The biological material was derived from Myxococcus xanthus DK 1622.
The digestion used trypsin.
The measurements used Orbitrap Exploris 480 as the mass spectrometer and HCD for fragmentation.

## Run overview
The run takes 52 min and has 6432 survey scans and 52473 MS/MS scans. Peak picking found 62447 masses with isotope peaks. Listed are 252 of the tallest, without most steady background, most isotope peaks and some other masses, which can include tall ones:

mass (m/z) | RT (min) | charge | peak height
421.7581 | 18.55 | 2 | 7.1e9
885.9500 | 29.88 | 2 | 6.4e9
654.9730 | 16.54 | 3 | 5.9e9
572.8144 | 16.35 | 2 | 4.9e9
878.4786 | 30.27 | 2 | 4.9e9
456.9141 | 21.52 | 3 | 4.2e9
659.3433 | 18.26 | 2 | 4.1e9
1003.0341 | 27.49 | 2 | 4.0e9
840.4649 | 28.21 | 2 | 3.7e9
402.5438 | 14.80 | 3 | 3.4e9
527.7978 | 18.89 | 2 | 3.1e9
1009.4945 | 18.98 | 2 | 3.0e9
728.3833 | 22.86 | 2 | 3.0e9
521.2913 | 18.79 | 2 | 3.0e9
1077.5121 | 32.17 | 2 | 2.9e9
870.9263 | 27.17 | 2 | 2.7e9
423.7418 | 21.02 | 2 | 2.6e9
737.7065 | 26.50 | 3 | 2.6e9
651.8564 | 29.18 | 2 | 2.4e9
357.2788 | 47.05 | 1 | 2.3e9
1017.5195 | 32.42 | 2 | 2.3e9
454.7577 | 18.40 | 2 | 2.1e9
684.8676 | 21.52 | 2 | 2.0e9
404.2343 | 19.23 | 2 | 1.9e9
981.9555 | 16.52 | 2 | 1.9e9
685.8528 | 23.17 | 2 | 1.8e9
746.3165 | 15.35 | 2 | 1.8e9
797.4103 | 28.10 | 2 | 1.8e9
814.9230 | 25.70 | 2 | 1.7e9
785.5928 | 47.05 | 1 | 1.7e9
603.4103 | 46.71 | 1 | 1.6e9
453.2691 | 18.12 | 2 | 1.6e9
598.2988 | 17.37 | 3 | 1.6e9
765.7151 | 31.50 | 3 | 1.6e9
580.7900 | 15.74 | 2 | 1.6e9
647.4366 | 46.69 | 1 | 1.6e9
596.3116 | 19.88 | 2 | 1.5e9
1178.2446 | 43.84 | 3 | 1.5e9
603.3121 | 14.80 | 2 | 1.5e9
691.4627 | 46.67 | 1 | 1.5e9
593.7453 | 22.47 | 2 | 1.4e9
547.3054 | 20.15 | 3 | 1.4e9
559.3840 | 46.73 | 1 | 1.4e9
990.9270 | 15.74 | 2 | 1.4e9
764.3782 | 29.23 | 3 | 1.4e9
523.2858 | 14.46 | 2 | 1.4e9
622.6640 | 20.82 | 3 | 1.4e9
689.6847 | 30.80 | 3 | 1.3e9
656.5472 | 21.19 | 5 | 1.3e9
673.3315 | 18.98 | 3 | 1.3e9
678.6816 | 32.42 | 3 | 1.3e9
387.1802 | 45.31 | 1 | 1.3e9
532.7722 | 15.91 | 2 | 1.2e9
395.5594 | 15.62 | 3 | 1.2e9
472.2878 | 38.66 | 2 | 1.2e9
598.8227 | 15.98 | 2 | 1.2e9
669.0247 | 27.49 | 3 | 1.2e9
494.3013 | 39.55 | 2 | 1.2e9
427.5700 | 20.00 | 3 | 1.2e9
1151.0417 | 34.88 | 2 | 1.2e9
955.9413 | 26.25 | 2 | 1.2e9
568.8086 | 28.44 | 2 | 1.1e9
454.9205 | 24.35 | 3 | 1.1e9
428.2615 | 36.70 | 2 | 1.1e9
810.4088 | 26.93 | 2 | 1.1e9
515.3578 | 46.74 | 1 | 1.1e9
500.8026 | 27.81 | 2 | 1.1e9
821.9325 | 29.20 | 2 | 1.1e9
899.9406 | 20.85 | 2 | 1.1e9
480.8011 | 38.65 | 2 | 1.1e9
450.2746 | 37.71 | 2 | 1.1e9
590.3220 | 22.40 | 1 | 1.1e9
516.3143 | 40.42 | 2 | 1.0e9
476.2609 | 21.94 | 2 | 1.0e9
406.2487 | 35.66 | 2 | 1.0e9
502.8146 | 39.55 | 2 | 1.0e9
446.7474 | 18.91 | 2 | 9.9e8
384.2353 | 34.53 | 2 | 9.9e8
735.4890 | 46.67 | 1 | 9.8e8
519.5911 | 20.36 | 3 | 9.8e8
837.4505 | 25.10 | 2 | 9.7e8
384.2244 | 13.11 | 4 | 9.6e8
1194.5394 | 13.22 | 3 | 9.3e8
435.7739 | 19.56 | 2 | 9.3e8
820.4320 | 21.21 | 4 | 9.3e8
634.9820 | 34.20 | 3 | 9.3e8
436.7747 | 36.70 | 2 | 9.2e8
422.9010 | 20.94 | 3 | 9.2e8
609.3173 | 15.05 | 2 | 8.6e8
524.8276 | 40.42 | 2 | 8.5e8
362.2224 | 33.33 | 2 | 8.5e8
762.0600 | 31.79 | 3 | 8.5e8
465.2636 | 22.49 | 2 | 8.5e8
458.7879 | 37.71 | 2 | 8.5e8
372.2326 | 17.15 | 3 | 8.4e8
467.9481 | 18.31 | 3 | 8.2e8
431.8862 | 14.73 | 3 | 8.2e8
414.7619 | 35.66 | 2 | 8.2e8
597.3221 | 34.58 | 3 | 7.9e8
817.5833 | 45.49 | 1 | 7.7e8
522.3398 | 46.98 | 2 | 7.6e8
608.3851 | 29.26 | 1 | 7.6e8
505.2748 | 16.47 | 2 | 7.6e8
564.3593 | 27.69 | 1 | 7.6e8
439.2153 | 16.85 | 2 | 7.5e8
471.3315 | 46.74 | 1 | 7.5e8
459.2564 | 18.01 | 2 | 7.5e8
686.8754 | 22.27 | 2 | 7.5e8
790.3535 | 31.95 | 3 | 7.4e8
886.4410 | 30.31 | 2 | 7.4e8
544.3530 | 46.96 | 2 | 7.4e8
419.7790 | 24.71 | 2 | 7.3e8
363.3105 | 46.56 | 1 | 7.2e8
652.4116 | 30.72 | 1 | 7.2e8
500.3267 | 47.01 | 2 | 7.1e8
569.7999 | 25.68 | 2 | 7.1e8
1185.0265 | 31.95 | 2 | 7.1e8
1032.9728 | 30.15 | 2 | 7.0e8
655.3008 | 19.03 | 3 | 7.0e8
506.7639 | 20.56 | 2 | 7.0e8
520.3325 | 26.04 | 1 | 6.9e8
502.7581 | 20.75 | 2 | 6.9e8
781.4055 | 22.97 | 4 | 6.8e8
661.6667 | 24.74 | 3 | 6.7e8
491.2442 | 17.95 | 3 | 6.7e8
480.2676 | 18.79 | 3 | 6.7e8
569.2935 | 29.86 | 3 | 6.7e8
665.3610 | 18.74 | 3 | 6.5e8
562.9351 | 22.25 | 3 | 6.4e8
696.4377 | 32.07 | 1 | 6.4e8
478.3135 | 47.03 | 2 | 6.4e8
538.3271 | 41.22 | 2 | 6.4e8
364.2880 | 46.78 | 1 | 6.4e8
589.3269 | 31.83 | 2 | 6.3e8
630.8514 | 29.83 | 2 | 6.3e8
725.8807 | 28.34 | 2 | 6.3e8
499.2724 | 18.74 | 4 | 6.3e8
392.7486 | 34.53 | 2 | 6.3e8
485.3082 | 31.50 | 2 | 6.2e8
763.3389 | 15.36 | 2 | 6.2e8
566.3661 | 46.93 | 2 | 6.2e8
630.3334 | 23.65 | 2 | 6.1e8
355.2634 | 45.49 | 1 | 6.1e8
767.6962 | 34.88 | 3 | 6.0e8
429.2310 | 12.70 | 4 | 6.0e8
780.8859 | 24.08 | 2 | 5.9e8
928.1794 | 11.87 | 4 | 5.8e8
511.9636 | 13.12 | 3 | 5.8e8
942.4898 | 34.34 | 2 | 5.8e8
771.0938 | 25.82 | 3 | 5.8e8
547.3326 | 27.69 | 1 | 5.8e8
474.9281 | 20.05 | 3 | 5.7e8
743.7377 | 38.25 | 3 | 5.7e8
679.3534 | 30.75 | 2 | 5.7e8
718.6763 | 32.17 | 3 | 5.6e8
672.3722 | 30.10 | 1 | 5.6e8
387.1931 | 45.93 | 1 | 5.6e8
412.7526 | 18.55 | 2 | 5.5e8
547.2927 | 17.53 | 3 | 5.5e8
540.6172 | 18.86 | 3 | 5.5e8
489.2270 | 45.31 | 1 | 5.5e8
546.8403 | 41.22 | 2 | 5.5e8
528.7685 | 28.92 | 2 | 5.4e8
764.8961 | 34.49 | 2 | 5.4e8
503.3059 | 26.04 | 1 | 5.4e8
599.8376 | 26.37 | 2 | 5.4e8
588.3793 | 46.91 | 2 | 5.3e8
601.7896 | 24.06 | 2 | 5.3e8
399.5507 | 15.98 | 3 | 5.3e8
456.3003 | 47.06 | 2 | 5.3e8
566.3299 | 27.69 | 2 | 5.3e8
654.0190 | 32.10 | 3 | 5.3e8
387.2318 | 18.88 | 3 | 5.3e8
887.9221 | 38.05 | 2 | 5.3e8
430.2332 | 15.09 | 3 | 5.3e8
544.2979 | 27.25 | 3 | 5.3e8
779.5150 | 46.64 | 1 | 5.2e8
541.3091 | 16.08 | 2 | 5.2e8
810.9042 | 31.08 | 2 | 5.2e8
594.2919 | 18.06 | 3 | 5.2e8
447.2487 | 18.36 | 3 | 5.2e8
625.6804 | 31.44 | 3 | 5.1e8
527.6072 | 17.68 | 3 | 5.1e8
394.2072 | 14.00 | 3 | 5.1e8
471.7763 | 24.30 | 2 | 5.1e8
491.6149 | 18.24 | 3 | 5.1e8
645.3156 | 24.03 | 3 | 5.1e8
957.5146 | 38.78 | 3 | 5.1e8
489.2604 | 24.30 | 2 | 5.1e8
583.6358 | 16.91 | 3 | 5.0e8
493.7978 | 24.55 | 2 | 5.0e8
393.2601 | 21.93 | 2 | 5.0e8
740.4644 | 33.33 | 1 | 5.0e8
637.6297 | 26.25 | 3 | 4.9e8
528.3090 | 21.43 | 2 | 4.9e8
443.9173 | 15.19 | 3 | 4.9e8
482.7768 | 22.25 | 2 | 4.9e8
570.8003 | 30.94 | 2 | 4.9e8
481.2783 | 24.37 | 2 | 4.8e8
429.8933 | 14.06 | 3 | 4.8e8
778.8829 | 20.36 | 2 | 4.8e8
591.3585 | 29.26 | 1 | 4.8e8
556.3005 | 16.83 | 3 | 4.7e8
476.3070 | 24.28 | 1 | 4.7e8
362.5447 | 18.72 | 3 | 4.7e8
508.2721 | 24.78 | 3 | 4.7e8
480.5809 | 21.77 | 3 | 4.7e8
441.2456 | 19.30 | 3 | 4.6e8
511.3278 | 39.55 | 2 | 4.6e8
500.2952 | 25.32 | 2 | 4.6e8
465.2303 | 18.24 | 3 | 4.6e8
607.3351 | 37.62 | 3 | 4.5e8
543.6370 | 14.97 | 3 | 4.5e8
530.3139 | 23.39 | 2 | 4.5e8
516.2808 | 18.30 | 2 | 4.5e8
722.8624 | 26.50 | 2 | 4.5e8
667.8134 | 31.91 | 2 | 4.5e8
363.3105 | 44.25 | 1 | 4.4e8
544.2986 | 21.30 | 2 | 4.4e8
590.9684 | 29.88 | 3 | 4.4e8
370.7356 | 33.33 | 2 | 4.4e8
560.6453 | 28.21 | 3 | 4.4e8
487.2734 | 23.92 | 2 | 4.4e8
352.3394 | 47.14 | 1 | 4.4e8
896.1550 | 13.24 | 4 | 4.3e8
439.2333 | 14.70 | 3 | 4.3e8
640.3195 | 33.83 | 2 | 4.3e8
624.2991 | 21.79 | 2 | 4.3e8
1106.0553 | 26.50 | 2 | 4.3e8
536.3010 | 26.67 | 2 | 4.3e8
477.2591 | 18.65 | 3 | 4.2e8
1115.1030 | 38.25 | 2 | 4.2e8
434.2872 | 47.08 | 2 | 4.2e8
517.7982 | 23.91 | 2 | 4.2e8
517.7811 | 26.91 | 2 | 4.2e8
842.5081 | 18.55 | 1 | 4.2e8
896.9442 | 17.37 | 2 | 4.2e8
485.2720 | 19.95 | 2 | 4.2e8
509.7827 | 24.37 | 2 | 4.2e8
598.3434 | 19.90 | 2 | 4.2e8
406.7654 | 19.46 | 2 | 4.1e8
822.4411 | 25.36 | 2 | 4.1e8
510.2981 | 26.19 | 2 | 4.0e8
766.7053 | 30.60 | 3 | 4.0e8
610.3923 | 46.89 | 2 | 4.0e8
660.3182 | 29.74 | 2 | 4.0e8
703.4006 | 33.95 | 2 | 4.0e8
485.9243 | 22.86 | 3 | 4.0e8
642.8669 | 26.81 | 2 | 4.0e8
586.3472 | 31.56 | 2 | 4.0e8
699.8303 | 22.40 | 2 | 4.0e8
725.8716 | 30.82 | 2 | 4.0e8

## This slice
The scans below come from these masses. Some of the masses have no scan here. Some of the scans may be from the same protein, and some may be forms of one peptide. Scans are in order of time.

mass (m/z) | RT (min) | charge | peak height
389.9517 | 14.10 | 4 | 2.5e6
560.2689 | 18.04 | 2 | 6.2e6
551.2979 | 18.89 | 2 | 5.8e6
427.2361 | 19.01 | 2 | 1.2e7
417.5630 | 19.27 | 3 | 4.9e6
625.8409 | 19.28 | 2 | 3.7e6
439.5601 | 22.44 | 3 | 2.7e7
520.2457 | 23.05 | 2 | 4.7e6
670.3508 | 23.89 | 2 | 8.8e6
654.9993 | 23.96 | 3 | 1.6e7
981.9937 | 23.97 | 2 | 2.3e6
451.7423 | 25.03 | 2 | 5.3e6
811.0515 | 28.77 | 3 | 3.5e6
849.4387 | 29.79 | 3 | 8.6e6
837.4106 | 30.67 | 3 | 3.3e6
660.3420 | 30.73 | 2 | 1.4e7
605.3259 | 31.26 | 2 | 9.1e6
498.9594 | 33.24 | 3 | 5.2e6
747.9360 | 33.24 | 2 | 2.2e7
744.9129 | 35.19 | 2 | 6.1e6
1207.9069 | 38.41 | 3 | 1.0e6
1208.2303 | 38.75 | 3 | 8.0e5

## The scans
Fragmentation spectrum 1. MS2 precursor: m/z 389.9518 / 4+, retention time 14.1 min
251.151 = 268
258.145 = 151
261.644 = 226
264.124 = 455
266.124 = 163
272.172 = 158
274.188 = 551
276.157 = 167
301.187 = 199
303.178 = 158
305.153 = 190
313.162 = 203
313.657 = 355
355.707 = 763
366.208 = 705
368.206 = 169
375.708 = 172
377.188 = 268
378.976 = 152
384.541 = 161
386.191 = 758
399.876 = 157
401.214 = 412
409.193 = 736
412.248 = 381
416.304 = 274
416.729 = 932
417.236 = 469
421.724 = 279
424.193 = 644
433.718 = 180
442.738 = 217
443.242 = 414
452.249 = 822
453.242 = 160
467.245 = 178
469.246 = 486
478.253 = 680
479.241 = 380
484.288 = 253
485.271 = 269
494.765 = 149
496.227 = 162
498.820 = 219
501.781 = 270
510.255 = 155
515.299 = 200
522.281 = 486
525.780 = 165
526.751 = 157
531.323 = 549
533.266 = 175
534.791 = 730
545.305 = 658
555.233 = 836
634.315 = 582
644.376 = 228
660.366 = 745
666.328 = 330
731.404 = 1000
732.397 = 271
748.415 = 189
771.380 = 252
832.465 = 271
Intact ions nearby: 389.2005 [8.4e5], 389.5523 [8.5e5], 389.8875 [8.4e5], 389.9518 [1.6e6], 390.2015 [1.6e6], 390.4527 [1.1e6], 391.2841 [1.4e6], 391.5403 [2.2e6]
Proposed sequence: SAHQMVATAEDLKR
Probability: 0.99
From: Methionine synthase (metH, Q1DAW7)
Assignments:
y4: 531.323
y5: 660.366
y6: 731.404
y6++: 366.208
y7++: 416.729
y8++: 452.249
y9++: 501.781
b4: 424.193
b5: 555.233
y8-H2O++: 443.242

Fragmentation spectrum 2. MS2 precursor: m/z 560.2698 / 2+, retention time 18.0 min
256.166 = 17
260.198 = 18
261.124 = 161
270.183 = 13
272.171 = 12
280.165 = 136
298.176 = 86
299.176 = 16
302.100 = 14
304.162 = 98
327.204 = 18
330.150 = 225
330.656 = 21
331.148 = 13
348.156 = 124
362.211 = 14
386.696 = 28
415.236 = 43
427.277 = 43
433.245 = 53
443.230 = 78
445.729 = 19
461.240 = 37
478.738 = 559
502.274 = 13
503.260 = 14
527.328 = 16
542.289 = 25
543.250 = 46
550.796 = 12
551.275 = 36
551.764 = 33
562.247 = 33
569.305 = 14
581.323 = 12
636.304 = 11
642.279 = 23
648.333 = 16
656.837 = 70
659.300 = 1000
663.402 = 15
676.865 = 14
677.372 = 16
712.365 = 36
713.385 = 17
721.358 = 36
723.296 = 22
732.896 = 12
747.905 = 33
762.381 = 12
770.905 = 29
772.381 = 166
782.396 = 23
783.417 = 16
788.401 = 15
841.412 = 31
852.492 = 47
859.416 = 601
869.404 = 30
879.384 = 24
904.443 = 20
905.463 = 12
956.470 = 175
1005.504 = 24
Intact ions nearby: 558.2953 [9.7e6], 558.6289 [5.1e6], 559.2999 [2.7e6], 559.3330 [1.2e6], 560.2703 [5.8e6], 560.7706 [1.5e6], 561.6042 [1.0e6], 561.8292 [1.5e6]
Proposed sequence: YPSLPEEER
Probability: 0.99
From: Methionine synthase (metH, Q1DAW7)
Assignments:
y2: 304.162
y4: 562.247
y5: 659.300
y6: 772.381
y6++: 386.696
y7: 859.416
y8: 956.470
y8++: 478.738
b2: 261.124
b3: 348.156
b4: 461.240
y5-NH3: 642.279
y7-H2O: 841.412
b4-H2O: 443.230
a4: 433.245
int PSL-H2O: 280.165
int PSL: 298.176
Another precursor seems to contribute: LAAAGGEEKPEVALAPR [z=3] - b3 256.166, y2 272.171, b4 327.204, y5 527.328, y8 852.492

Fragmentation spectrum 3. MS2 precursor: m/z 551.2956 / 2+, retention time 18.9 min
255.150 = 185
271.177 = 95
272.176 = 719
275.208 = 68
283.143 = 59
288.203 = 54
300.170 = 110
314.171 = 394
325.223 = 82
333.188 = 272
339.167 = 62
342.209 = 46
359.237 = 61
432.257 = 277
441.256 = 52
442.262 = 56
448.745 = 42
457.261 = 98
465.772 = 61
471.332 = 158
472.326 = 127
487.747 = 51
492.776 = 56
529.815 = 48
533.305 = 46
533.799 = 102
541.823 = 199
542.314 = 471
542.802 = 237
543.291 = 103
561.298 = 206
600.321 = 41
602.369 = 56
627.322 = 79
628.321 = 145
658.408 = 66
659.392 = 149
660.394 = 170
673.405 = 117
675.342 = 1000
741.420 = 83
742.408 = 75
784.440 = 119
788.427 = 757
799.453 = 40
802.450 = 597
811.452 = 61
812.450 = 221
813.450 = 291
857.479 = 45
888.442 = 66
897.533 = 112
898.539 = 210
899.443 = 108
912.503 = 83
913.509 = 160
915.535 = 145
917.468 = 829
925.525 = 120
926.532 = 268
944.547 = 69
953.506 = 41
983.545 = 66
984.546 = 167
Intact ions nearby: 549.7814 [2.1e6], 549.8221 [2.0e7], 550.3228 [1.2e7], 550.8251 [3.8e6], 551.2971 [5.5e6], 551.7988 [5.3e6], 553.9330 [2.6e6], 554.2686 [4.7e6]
Proposed sequence: ALEINEVSAR
Probability: 0.90
From: Methionine synthase (metH, Q1DAW7)
Assignments:
y3: 333.188
y4: 432.257
y5: 561.298
y6: 675.342
y7: 788.427
y8: 917.468
b3: 314.171
y5-H2O: 543.291
Another precursor seems to contribute: WIEAMPVKK [z=2] - y2 275.208, b2 300.170, y4 471.332, y5 602.369, y6 673.405, y7 802.450, y8 915.535

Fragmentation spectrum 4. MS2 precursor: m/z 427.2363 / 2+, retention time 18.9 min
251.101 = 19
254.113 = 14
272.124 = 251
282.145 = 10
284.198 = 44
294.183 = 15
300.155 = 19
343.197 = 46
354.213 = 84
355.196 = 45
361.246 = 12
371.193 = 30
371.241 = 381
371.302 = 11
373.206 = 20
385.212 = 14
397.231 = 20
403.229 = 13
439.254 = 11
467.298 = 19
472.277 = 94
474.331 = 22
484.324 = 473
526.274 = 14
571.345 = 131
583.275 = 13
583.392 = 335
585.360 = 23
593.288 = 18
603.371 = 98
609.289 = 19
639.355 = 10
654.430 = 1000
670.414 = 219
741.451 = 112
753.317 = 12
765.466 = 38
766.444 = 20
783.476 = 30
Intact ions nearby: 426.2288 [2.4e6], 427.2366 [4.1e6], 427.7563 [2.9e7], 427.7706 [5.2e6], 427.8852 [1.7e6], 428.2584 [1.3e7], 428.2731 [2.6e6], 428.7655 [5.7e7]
Proposed sequence: SYELLTK
Probability: 0.90
From: Methionine synthase (metH, Q1DAW7)
Assignments:
y3: 361.246
y4: 474.331
y5: 603.371
y6: 766.444
b2: 251.101
y5-H2O: 585.360
Another precursor seems to contribute: AEAVLPVR [z=2] - b3 272.124, b4 371.193, y3 371.241, y4 484.324, y5 583.392, y6 654.430, y7 783.476

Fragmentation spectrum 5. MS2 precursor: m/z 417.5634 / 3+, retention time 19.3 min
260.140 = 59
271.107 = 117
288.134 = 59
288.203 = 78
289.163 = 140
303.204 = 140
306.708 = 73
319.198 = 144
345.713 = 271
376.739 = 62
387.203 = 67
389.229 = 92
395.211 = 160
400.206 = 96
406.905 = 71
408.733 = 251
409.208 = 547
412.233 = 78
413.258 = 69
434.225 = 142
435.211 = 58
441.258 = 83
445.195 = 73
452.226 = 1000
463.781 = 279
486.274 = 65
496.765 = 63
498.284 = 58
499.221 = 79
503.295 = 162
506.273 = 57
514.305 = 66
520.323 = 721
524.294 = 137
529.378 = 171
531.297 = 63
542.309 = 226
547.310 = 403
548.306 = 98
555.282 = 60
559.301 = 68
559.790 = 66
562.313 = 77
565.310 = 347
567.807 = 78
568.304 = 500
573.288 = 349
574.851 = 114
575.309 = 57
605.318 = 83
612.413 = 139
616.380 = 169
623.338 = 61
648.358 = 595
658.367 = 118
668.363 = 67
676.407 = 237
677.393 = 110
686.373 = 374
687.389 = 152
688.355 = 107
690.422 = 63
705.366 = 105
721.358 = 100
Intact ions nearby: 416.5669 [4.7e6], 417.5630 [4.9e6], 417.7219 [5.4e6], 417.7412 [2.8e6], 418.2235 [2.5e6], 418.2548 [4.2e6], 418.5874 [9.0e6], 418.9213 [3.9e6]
Proposed sequence: KLSEDLLYNR
Probability: 0.90
From: Methionine synthase (metH, Q1DAW7)
Assignments:
y2: 289.163
y3: 452.226
y4: 565.310
b5: 573.288
b6: 686.373
b5-H2O: 555.282
b6-H2O: 668.363
int LSED: 445.195

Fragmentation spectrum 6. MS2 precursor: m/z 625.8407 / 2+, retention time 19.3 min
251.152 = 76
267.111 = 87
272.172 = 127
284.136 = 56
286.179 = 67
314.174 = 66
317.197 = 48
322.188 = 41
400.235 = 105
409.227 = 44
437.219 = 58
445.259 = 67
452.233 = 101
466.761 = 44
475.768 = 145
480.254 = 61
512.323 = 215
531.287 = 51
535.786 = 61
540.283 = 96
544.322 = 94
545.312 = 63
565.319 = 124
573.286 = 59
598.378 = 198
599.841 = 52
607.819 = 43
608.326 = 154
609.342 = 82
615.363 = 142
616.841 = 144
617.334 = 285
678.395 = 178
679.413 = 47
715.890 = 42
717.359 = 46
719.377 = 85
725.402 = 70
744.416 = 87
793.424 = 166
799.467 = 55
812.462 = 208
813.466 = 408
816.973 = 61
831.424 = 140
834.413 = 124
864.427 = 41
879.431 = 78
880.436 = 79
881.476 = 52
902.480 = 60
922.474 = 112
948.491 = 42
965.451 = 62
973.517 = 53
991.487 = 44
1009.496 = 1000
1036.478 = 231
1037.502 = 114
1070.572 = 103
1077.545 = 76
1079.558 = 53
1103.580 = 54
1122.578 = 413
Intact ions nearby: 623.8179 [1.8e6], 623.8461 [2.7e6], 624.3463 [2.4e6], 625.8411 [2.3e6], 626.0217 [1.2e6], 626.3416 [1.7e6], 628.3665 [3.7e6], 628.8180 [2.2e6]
Same neutral mass as scan 5, in a different charge state and at about the same time. Shared peaks include scan 5's b5, y3 and y4.
Proposed sequence: KLSEDLLYNR
Probability: 0.99
From: Methionine synthase (metH, Q1DAW7)
Assignments:
y3: 452.233
y4: 565.319
y5: 678.395
y6: 793.424
y7: 922.474
y8: 1009.496
y9: 1122.578
b5: 573.286
b7: 799.467
b7++: 400.235
y8-H2O: 991.487
precursor-H2O++: 616.841
precursor-NH3++: 617.334

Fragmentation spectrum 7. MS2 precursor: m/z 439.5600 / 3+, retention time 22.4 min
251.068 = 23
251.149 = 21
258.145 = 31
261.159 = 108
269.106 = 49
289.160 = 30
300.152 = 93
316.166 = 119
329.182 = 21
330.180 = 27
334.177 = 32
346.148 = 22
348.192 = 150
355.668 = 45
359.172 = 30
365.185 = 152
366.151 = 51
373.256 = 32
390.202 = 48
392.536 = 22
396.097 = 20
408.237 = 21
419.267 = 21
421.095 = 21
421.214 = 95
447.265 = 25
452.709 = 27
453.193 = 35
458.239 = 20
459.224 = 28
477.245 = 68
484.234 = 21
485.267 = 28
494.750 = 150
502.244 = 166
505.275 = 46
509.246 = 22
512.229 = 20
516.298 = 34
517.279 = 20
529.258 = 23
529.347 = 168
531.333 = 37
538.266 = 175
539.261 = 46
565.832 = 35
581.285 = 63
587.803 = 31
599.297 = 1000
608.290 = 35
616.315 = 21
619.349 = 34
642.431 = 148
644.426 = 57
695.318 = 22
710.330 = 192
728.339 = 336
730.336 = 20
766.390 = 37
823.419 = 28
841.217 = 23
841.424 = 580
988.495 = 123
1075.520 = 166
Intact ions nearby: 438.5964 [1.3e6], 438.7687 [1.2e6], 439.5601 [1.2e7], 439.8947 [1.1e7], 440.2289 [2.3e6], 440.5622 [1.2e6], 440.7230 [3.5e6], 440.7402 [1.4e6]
Proposed sequence: AAVSFLEPHMSK
Probability: 0.99
From: Methionine synthase (metH, Q1DAW7)
Assignments:
y3: 365.185
y4: 502.244
y5: 599.297
y5++: 300.152
y6: 728.339
y7: 841.424
y7++: 421.214
y8: 988.495
y8++: 494.750
y9: 1075.520
y9++: 538.266
y10++: 587.803
b4: 329.182
y4-H2O: 484.234
y5-H2O: 581.285
y6-H2O: 710.330
y6-H2O++: 355.668
y7-H2O: 823.419
y9-H2O++: 529.258
b5-H2O: 458.239
int AVS: 258.145
int FL: 261.159
int HM: 269.106
int VSF-H2O: 316.166
int VSF: 334.177
int FLE: 390.202
int PHMS: 453.193
int LEPH: 477.245
Another precursor seems to contribute: AYLGVVVR [z=2] - b3 348.192, y3 373.256, y5 529.347, y6 642.431

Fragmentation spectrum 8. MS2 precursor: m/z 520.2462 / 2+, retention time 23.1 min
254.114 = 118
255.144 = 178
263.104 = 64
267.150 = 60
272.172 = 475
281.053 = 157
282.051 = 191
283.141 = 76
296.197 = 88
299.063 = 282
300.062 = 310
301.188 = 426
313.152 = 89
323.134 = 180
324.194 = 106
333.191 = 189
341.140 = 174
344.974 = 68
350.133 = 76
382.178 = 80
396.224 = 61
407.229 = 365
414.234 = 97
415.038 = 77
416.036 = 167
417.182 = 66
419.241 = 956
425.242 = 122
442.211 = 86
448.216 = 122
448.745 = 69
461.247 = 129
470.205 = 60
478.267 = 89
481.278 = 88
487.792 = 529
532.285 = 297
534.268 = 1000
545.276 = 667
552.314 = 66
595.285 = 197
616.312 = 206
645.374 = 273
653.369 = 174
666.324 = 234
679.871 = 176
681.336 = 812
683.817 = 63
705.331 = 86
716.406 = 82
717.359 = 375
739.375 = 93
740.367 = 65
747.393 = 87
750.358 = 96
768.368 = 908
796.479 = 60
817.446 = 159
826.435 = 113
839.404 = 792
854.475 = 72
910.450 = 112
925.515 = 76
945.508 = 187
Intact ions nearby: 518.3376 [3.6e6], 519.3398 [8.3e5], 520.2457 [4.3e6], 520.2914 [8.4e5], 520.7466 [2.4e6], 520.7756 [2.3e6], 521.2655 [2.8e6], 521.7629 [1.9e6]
Proposed sequence: EAASFDFPR
Probability: 0.99
From: Methionine synthase (metH, Q1DAW7)
Assignments:
y2: 272.172
y3: 419.241
y4: 534.268
y5: 681.336
y6: 768.368
y7: 839.404
y8: 910.450
y2-NH3: 255.144
y6-H2O: 750.358
b3-H2O: 254.114
int FD: 263.104
int SFD: 350.133
Another precursor seems to contribute: SLGDKIQTALAQTGR [z=3] - y3 333.191, y4 461.247, y5 532.285, y7 716.406, y9 945.508

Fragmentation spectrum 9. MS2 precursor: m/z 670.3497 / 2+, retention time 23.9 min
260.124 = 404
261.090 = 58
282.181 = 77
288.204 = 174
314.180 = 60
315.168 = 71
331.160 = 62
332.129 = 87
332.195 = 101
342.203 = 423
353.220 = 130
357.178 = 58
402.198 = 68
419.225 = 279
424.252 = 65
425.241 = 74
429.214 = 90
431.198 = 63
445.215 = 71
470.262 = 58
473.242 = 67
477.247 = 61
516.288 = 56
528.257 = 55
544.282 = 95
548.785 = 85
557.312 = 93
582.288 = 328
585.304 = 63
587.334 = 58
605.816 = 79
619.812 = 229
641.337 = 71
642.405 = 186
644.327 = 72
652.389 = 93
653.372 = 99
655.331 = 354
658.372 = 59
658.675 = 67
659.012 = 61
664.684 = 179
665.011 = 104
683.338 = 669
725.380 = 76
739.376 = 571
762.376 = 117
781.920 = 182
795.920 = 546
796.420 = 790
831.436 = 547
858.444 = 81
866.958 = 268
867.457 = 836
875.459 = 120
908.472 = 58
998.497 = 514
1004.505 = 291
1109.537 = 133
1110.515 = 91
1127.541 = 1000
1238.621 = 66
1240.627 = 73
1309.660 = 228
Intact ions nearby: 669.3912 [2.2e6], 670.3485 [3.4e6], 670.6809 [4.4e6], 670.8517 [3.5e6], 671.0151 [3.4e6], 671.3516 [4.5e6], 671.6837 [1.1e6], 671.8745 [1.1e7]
Proposed sequence: VIEMALTYSQGK
Probability: 0.99
From: Methionine synthase (metH, Q1DAW7)
Assignments:
y3: 332.195
y4: 419.225
y5: 582.288
y6: 683.338
y7: 796.420
y8: 867.457
y9: 998.497
y10: 1127.541
y11: 1240.627
b3: 342.203
b4: 473.242
b5: 544.282
y3-H2O: 314.180
y3-NH3: 315.168
y4-NH3: 402.198
y10-H2O: 1109.537
y10-NH3: 1110.515
a5: 516.288
int EM: 261.090
int EMA: 332.129
int IEMA: 445.215
Another precursor seems to contribute: KDGQYGLIEPHAPAIAATGT [z=3] - b7 762.376, b8 875.459, b9 1004.505, b11 1238.621, b12 1309.660

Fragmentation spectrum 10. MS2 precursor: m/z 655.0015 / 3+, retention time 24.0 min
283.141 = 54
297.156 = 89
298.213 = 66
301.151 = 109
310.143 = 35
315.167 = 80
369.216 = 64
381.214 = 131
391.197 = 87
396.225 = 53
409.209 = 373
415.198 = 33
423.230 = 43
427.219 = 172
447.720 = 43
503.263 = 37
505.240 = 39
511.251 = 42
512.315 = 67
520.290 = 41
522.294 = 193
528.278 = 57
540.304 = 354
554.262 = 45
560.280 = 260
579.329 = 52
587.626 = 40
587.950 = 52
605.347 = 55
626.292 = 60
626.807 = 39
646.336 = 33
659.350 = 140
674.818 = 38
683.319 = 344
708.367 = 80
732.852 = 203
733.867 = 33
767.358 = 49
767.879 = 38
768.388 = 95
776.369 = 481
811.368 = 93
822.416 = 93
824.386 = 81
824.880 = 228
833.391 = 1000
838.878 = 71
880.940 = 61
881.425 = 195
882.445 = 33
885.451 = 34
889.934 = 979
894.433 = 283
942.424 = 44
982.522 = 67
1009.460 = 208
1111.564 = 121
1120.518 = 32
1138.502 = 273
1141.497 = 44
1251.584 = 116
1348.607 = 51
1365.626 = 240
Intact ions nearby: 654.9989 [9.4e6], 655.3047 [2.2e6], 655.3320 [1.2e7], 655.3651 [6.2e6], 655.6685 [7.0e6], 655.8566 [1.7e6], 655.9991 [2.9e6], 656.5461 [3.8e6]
Proposed sequence: AIINSVNLEDGEERFEK
Probability: 0.90
From: Methionine synthase (metH, Q1DAW7)
Assignments:
y4: 579.329
y5: 708.367
y7: 894.433
y7++: 447.720
y8: 1009.460
y9: 1138.502
y10: 1251.584
y10++: 626.292
y11: 1365.626
y11++: 683.319
y12++: 732.852
y13++: 776.369
y14++: 833.391
y15++: 889.934
b3: 298.213
y11-NH3: 1348.607
y13-H2O++: 767.358
y14-H2O++: 824.386
y14-NH3++: 824.880
y15-NH3++: 881.425
int NSV-H2O: 283.141
int INS-H2O: 297.156
int NSV: 301.151
int INS: 315.167
Another precursor seems to contribute: NAHSATTWSGQYVGGAEAR [z=3] - y6 560.280, y7 659.350, y8 822.416, b11 1141.497

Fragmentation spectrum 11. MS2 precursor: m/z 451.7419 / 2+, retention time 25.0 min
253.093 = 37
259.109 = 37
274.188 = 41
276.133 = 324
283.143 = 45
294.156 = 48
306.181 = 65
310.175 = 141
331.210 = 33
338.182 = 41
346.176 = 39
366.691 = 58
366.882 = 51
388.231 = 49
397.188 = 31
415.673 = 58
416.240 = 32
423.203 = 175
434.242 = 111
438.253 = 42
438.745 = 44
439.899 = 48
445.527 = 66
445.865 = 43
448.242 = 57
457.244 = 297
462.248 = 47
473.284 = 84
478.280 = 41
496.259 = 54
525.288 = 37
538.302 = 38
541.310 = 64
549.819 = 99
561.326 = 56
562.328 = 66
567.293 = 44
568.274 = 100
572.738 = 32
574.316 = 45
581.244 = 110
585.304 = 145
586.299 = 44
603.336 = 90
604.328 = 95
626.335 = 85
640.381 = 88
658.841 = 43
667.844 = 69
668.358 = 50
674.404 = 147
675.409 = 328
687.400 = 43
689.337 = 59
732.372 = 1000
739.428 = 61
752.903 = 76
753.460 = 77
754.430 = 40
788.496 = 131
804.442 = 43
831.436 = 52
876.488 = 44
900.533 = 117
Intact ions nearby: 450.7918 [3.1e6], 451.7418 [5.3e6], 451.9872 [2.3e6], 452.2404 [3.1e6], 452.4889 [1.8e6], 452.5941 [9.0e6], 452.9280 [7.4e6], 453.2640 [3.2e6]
Proposed sequence: AVFQFYK
Probability: 0.98
From: Methionine synthase (metH, Q1DAW7)
Assignments:
y2: 310.175
y3: 457.244
y4: 585.304
y5: 732.372
y5++: 366.691
y6: 831.436
y4-H2O: 567.293
y4-NH3: 568.274
int FQF: 423.203
Another precursor seems to contribute: TGVPTFLVGHVTK [z=3] - y5 541.310, y6 640.381, y7 753.460, y8 900.533

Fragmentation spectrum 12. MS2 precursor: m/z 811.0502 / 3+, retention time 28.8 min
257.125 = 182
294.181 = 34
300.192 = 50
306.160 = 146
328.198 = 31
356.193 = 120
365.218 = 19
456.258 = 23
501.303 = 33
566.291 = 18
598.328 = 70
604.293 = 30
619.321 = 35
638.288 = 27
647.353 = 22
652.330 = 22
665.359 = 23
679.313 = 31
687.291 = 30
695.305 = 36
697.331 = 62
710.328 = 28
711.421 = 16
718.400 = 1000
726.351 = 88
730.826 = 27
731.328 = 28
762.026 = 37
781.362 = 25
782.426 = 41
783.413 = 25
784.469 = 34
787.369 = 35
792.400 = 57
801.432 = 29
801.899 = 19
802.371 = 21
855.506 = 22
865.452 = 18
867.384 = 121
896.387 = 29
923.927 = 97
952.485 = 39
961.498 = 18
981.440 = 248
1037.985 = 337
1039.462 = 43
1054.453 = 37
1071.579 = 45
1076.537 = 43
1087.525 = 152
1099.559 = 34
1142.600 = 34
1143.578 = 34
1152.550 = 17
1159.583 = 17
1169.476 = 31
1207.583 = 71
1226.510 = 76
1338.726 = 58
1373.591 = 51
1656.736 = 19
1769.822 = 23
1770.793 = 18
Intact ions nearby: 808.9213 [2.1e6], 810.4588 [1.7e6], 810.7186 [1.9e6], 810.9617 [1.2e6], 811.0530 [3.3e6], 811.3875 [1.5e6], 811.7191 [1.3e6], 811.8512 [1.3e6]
Proposed sequence: GAQVIDIC[Carbamidomethyl]LANPDRDELEDMR via the M+1 peak
Probability: 0.99
From: Methionine synthase (metH, Q1DAW7)
Assignments:
y2: 306.160
y10++: 638.288
y11++: 695.305
y12++: 730.826
y13++: 787.369
y14++: 867.384
y15++: 923.927
y16++: 981.440
y17++: 1037.985
y18++: 1087.525
b3: 257.125
b4: 356.193
b6-H2O: 566.291
b9-H2O: 952.485
a4: 328.198
y12++ M+1: 731.328

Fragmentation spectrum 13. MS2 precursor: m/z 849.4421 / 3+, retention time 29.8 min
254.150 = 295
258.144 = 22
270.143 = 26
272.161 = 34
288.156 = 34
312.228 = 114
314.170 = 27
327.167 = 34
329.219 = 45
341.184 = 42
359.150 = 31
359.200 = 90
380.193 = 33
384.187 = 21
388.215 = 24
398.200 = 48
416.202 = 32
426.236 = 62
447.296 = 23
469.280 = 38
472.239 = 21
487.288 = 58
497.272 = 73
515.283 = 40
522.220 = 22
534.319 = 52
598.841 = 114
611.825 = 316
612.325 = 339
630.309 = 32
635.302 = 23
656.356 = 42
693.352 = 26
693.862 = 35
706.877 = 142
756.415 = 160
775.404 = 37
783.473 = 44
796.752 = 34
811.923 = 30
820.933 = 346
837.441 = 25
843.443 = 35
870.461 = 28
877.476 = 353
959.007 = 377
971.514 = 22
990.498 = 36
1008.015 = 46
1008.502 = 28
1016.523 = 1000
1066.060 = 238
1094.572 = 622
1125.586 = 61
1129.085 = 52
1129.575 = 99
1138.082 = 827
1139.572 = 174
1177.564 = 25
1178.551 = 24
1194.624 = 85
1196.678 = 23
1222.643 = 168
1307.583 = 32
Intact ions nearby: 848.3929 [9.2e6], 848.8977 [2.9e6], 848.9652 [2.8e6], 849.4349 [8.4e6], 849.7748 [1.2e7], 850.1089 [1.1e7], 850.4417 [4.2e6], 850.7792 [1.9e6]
Proposed sequence: ASLSGVDYLEVTDEQRPLIVGER
Probability: 0.99
From: Methionine synthase (metH, Q1DAW7)
Assignments:
y7: 783.473
y9++: 534.319
y10: 1196.678
y10++: 598.841
y11++: 656.356
y12++: 706.877
y13++: 756.415
y14++: 820.933
y15++: 877.476
y16++: 959.007
y17++: 1016.523
y18++: 1066.060
y19++: 1094.572
y20++: 1138.082
y21++: 1194.624
y21+++: 796.752
b3: 272.161
b6: 515.283
b7: 630.309
y14-H2O++: 811.923
y17-NH3++: 1008.015
y20-H2O++: 1129.085
y20-NH3++: 1129.575
b3-H2O: 254.150
b4-H2O: 341.184
b5-H2O: 398.200
b6-H2O: 497.272
a6: 487.288
precursor-H2O+++: 843.443
int LSG: 258.144
int SLS-H2O: 270.143
int SLS: 288.156
Another precursor seems to contribute: LVVYPPGTPELDAVAR [z=2] - b3 312.228, y9 971.514, y11 1125.586, y12 1222.643

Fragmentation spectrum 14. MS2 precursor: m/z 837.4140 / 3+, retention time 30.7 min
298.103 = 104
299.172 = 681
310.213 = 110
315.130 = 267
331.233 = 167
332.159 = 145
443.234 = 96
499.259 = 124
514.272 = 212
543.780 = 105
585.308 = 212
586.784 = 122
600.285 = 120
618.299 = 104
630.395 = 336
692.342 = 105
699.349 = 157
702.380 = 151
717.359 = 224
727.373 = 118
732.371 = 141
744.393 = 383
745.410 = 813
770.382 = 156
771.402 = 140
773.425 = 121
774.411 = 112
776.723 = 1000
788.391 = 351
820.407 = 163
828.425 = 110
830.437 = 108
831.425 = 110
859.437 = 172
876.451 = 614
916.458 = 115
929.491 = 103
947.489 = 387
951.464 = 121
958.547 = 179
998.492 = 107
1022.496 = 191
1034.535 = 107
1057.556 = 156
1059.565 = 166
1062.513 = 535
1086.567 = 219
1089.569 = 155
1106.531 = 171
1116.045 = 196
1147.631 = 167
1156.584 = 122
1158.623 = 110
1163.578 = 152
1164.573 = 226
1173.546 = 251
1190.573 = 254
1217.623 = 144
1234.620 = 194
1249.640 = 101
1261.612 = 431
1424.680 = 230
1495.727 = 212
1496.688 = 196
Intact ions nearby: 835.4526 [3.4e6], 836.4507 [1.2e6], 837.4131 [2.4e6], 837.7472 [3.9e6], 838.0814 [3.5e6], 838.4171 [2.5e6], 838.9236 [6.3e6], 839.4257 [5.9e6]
Proposed sequence: NIAPAYGAGTVAYAQDAMN[Deamidated]GLELAK
Probability: 0.98
From: Methionine synthase (metH, Q1DAW7)
Assignments:
y3: 331.233
y7: 745.410
y8: 876.451
y9: 947.489
y10: 1062.513
y11: 1190.573
y12: 1261.612
y13: 1424.680
y14: 1495.727
y20++: 1022.496
y22++: 1106.531
b3: 299.172
b10: 916.458
b12: 1086.567
b13: 1249.640
y8-NH3: 859.437
y9-H2O: 929.491
y11-NH3: 1173.546
y11-H2O++: 586.784
b11-NH3: 998.492
precursor-H2O+++: 831.425
int AQD: 315.130
int PAY: 332.159

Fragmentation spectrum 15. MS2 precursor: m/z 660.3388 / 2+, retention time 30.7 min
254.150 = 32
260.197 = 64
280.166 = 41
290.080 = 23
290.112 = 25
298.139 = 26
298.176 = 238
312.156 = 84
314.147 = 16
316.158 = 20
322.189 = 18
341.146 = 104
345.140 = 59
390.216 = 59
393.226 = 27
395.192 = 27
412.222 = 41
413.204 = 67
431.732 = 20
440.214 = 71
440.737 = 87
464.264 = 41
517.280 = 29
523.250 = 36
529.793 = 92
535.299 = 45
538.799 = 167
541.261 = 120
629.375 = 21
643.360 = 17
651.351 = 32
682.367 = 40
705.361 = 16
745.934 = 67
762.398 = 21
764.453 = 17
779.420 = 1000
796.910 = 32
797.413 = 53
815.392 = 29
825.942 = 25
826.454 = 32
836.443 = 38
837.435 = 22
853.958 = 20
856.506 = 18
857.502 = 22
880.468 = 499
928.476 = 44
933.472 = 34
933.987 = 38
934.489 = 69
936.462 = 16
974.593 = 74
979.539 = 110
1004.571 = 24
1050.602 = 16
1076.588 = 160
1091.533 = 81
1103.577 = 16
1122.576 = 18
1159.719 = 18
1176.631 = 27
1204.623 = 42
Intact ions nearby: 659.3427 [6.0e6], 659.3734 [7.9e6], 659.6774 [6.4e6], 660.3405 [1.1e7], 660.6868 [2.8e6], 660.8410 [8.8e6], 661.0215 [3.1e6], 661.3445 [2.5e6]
Proposed sequence: GADPVTPFAAAFR
Probability: 0.99
From: Methionine synthase (metH, Q1DAW7)
Assignments:
y2: 322.189
y3: 393.226
y4: 464.264
y5: 535.299
y6: 682.367
y7: 779.420
y7++: 390.216
y8: 880.468
y8++: 440.737
y9: 979.539
y10: 1076.588
y10++: 538.799
b4: 341.146
b5: 440.214
b6: 541.261
y7-NH3: 762.398
y8-H2O++: 431.732
y10-H2O++: 529.793
b6-H2O: 523.250
a5: 412.222
int PVT-H2O: 280.166
int PVT: 298.176
int DPV: 312.156
int DPVT: 413.204

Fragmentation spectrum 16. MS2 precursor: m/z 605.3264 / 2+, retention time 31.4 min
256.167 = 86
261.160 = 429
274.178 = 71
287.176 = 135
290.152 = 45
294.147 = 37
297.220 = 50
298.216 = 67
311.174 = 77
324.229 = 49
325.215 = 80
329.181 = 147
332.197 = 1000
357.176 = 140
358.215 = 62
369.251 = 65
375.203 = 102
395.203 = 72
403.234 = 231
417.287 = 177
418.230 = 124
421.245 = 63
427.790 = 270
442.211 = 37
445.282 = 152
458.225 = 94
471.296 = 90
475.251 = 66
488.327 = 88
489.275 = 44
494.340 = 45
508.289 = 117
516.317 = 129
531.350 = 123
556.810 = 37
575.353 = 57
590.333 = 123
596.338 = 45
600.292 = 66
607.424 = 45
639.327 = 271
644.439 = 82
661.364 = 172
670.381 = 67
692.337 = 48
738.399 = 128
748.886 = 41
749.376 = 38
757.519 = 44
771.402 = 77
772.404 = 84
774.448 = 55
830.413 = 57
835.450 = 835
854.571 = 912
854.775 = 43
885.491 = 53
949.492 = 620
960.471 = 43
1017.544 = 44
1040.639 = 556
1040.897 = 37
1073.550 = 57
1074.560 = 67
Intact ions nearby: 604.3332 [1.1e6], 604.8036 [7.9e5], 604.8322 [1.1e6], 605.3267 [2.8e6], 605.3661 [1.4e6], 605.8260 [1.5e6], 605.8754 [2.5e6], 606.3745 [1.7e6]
Proposed sequence: FINPVMLYGR
Probability: 0.99
From: Methionine synthase (metH, Q1DAW7)
Assignments:
y3: 395.203
y4: 508.289
y5: 639.327
y6: 738.399
y7: 835.450
y7++: 418.230
y8: 949.492
y8++: 475.251
b2: 261.160
b3: 375.203
int NPV: 311.174
int NPVM: 442.211

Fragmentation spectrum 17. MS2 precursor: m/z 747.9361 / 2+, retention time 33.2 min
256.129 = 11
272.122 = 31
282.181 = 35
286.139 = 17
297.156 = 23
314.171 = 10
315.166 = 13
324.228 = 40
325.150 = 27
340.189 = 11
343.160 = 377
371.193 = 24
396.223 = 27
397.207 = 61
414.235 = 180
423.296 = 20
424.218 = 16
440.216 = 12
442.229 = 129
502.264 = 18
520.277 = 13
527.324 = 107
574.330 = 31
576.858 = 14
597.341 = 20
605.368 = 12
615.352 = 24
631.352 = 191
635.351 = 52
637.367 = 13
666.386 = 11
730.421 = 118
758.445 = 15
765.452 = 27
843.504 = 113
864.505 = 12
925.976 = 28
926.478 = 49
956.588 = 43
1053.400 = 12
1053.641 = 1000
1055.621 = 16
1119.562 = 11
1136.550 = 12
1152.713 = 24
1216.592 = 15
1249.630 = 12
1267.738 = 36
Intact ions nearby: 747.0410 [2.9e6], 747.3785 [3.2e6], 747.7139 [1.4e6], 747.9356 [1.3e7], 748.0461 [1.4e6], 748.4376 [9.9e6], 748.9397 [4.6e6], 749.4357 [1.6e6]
Proposed sequence: AGVDVPILVGGAALSR
Probability: 0.99
From: Methionine synthase (metH, Q1DAW7)
Assignments:
y6: 574.330
y7: 631.352
y8: 730.421
y9: 843.504
y10: 956.588
y11: 1053.641
y11++: 527.324
y12: 1152.713
y12++: 576.858
y13: 1267.738
b4: 343.160
b5: 442.229
b8: 765.452
b4-H2O: 325.150
b5-H2O: 424.218
a4: 315.166
a5: 414.235
int GVD: 272.122
int VDV: 314.171
int PIL: 324.228
int GVDV: 371.193
int VPIL: 423.296

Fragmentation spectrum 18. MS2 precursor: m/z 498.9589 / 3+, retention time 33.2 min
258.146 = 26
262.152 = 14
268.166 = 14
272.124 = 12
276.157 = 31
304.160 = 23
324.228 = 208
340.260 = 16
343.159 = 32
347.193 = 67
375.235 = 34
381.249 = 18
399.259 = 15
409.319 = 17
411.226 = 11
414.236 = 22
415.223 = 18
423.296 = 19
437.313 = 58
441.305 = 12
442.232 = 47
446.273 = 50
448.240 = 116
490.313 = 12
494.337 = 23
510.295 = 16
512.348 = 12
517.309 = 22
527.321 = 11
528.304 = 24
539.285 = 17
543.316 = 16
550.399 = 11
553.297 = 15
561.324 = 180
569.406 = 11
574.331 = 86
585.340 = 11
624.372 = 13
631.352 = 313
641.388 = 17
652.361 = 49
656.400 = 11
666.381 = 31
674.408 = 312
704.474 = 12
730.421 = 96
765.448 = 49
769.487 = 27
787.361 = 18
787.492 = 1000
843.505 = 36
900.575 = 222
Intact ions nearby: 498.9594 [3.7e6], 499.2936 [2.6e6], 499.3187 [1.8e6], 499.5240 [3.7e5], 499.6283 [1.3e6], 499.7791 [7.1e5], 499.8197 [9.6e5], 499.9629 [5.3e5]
Same neutral mass as scan 17, in a different charge state and at about the same time. Shared peaks include scan 17's b4, b5, b8, y6, y7, y8, y9 and y11++.
Proposed sequence: AGVDVPILVGGAALSR
Probability: 0.99
From: Methionine synthase (metH, Q1DAW7)
Assignments:
y2: 262.152
y3: 375.235
y4: 446.273
y5: 517.309
y6: 574.331
y7: 631.352
y8: 730.421
y9: 843.505
y11++: 527.321
b4: 343.159
b5: 442.232
b6: 539.285
b7: 652.361
b8: 765.448
a5: 414.236
a7: 624.372
int GVD: 272.124
int PIL: 324.228
int VDVP: 411.226
int VPIL: 423.296

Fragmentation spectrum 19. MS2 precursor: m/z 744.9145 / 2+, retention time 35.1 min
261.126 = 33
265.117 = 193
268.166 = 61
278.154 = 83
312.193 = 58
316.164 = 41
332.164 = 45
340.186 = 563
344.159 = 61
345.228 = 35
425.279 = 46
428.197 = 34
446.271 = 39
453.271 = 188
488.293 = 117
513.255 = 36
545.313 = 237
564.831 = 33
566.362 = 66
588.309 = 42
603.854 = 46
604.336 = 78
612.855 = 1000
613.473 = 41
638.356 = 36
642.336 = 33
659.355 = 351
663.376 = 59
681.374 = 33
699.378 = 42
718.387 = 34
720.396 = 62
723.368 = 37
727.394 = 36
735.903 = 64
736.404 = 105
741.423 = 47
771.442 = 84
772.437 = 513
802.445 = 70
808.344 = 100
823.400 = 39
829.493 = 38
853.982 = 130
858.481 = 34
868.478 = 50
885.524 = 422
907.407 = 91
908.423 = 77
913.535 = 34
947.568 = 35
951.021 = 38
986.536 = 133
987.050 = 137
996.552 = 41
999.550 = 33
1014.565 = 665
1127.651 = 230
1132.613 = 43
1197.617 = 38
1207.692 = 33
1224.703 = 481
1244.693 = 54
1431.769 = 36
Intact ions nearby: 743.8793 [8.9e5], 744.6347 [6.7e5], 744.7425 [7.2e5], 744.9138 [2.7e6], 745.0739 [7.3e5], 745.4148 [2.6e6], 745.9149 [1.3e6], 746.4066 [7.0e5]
Proposed sequence: YTPLEIINGPLMK
Probability: 0.90
From: Methionine synthase (metH, Q1DAW7)
Assignments:
y2: 278.154
y4: 488.293
y5: 545.313
y6: 659.355
y7: 772.437
y8: 885.524
y9: 1014.565
y10: 1127.651
y11: 1224.703
y11++: 612.855
y12++: 663.376
b2: 265.117
y2-NH3: 261.126
y9-H2O: 996.552
y11-H2O++: 603.854
y11-NH3++: 604.336
b3-H2O: 344.159
b6-H2O: 699.378
precursor-H2O++: 735.903
precursor-NH3++: 736.404
int GPL: 268.166
int TPL: 312.193
int PLE: 340.186
int PLEI: 453.271
Another precursor seems to contribute: M[Oxidation]IAEDLGIKLDTITLQDLGR [z=3] - b3 332.164, y5 588.309, y7 802.445, y11 1244.693

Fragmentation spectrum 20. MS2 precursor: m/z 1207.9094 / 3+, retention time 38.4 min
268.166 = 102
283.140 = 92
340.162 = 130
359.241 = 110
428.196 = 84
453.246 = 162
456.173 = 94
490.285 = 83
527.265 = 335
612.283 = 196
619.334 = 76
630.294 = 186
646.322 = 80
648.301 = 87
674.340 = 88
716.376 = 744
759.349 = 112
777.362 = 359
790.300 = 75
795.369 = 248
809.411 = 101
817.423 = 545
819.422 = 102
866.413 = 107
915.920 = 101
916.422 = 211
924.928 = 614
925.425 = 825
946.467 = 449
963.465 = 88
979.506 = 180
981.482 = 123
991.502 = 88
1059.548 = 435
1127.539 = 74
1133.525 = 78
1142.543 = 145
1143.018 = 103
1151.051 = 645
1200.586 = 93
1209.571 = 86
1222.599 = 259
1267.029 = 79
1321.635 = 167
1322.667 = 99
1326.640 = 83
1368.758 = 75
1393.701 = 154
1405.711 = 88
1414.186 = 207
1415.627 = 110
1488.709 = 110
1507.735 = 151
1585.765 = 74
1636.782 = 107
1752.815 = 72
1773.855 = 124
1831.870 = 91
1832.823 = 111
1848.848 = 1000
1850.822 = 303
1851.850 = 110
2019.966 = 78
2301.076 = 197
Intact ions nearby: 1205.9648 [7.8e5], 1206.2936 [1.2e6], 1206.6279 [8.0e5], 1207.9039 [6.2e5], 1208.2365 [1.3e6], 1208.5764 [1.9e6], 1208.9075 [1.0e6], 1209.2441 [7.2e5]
Proposed sequence: SLASMSAFPVAC[Carbamidomethyl]VPNAGLPDENGNYLETPEMLAR
Probability: 0.99
From: Methionine synthase (metH, Q1DAW7)
Assignments:
y3: 359.241
y4: 490.285
y5: 619.334
y6: 716.376
y7: 817.423
y8: 946.467
y9: 1059.548
y10: 1222.599
y12: 1393.701
y13: 1507.735
y14: 1636.782
y16: 1848.848
y16++: 924.928
y17++: 981.482
y21: 2301.076
y21++: 1151.051
y22++: 1200.586
y26++: 1414.186
b7: 648.301
b8: 795.369
b10: 991.502
b13: 1321.635
b18: 1773.855
y16-H2O++: 915.920
y16-NH3++: 916.422
y21-NH3++: 1142.543
b7-H2O: 630.294
b8-H2O: 777.362
b16-H2O: 1585.765
int PVA: 268.166
int PNA: 283.140
int PNAG: 340.162
int PVAC[Carbamidomethyl]: 428.196
int PNAGL: 453.246
int PDEN: 456.173
int PVAC[Carbamidomethyl]V: 527.265
y16++ M+1: 925.425

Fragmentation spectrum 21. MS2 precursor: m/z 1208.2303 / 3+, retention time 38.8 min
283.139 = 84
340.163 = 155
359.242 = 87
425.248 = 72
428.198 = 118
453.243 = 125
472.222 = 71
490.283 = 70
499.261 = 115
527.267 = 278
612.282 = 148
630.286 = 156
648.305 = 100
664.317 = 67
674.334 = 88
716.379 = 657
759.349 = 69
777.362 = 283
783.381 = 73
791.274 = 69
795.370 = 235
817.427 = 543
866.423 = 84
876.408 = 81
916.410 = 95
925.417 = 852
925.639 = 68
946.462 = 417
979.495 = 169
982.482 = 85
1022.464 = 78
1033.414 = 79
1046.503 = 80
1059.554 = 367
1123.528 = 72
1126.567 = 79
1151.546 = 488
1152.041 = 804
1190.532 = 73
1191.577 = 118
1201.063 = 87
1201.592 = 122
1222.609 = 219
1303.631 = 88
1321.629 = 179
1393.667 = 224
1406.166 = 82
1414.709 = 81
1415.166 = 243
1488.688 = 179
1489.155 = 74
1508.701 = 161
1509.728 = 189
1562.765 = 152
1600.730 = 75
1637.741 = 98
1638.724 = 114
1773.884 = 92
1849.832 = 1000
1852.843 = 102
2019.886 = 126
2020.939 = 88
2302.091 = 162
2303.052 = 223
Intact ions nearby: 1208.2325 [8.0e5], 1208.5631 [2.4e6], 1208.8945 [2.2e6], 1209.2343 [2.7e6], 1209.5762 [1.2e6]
Relative to scan 20, this peptide measures about 0.96 Da heavier. Shared peaks include that scan's b18, y3, y4, y6, y7, y8, y9 and y10. Moved by the same mass, divided by the ion's charge: scan 20's y13 to 1508.701, y14 to 1637.741, y16 to 1849.832, y16++ to 925.417, y21++ to 1151.546.
Proposed sequence: SLASMSAFPVAC[Carbamidomethyl]VPNAGLPDEN[Deamidated]GNYLETPEMLAR
Probability: 0.90
From: Methionine synthase (metH, Q1DAW7)
Assignments:
y3: 359.242
y4: 490.283
y6: 716.379
y7: 817.427
y8: 946.462
y9: 1059.554
y10: 1222.609
y12: 1393.667
y13: 1508.701
y14: 1637.741
y16: 1849.832
y16++: 925.417
y21: 2302.091
y21++: 1151.546
y22++: 1201.063
b7: 648.305
b8: 795.370
b13: 1321.629
b18: 1773.884
y16-H2O++: 916.410
y26-NH3++: 1406.166
b5-H2O: 472.222
b7-H2O: 630.286
b8-H2O: 777.362
b13-H2O: 1303.631
int PNA: 283.139
int PNAG: 340.163
int PVAC[Carbamidomethyl]: 428.198
int PNAGL: 453.243
int PVAC[Carbamidomethyl]V: 527.267
y21++ M+1: 1152.041

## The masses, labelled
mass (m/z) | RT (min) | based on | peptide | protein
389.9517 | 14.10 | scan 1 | SAHQMVATAEDLKR | metH
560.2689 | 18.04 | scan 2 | YPSLPEEER | metH
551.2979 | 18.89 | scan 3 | ALEINEVSAR | metH
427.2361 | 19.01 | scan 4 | SYELLTK | metH
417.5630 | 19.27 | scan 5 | KLSEDLLYNR | metH
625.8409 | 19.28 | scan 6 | KLSEDLLYNR | metH
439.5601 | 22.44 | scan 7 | AAVSFLEPHMSK | metH
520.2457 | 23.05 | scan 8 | EAASFDFPR | metH
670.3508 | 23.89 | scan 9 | VIEMALTYSQGK | metH
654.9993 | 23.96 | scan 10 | AIINSVNLEDGEERFEK | metH
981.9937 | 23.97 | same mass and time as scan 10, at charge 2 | AIINSVNLEDGEERFEK | metH
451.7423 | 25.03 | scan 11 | AVFQFYK | metH
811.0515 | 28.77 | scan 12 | GAQVIDIC[Carbamidomethyl]LANPDRDELEDMR via the M+1 peak | metH
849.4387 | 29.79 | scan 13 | ASLSGVDYLEVTDEQRPLIVGER | metH
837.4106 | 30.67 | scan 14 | NIAPAYGAGTVAYAQDAMN[Deamidated]GLELAK | metH
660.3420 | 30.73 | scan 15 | GADPVTPFAAAFR | metH
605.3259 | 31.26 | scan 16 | FINPVMLYGR | metH
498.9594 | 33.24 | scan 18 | AGVDVPILVGGAALSR | metH
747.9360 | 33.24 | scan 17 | AGVDVPILVGGAALSR | metH
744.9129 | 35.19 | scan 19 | YTPLEIINGPLMK | metH
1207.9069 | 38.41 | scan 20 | SLASMSAFPVAC[Carbamidomethyl]VPNAGLPDENGNYLETPEMLAR | metH
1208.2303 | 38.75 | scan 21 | SLASMSAFPVAC[Carbamidomethyl]VPNAGLPDEN[Deamidated]GNYLETPEMLAR | metH

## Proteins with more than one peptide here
- Scans 1, 2, 3, 4, 5, 6, 7, 8, 9, 10, 11, 12, 13, 14, 15, 16, 17, 18, 19, 20 and 21: 18 peptides of Methionine synthase (metH, Q1DAW7). These scans cover residues 89-98, 239-272, 318-340, 372-392, 415-443, 479-485, 578-609, 650-662, 690-701, 771-800, 806-830, 902-911, 962-968 and 986-994 of its 1152 residues.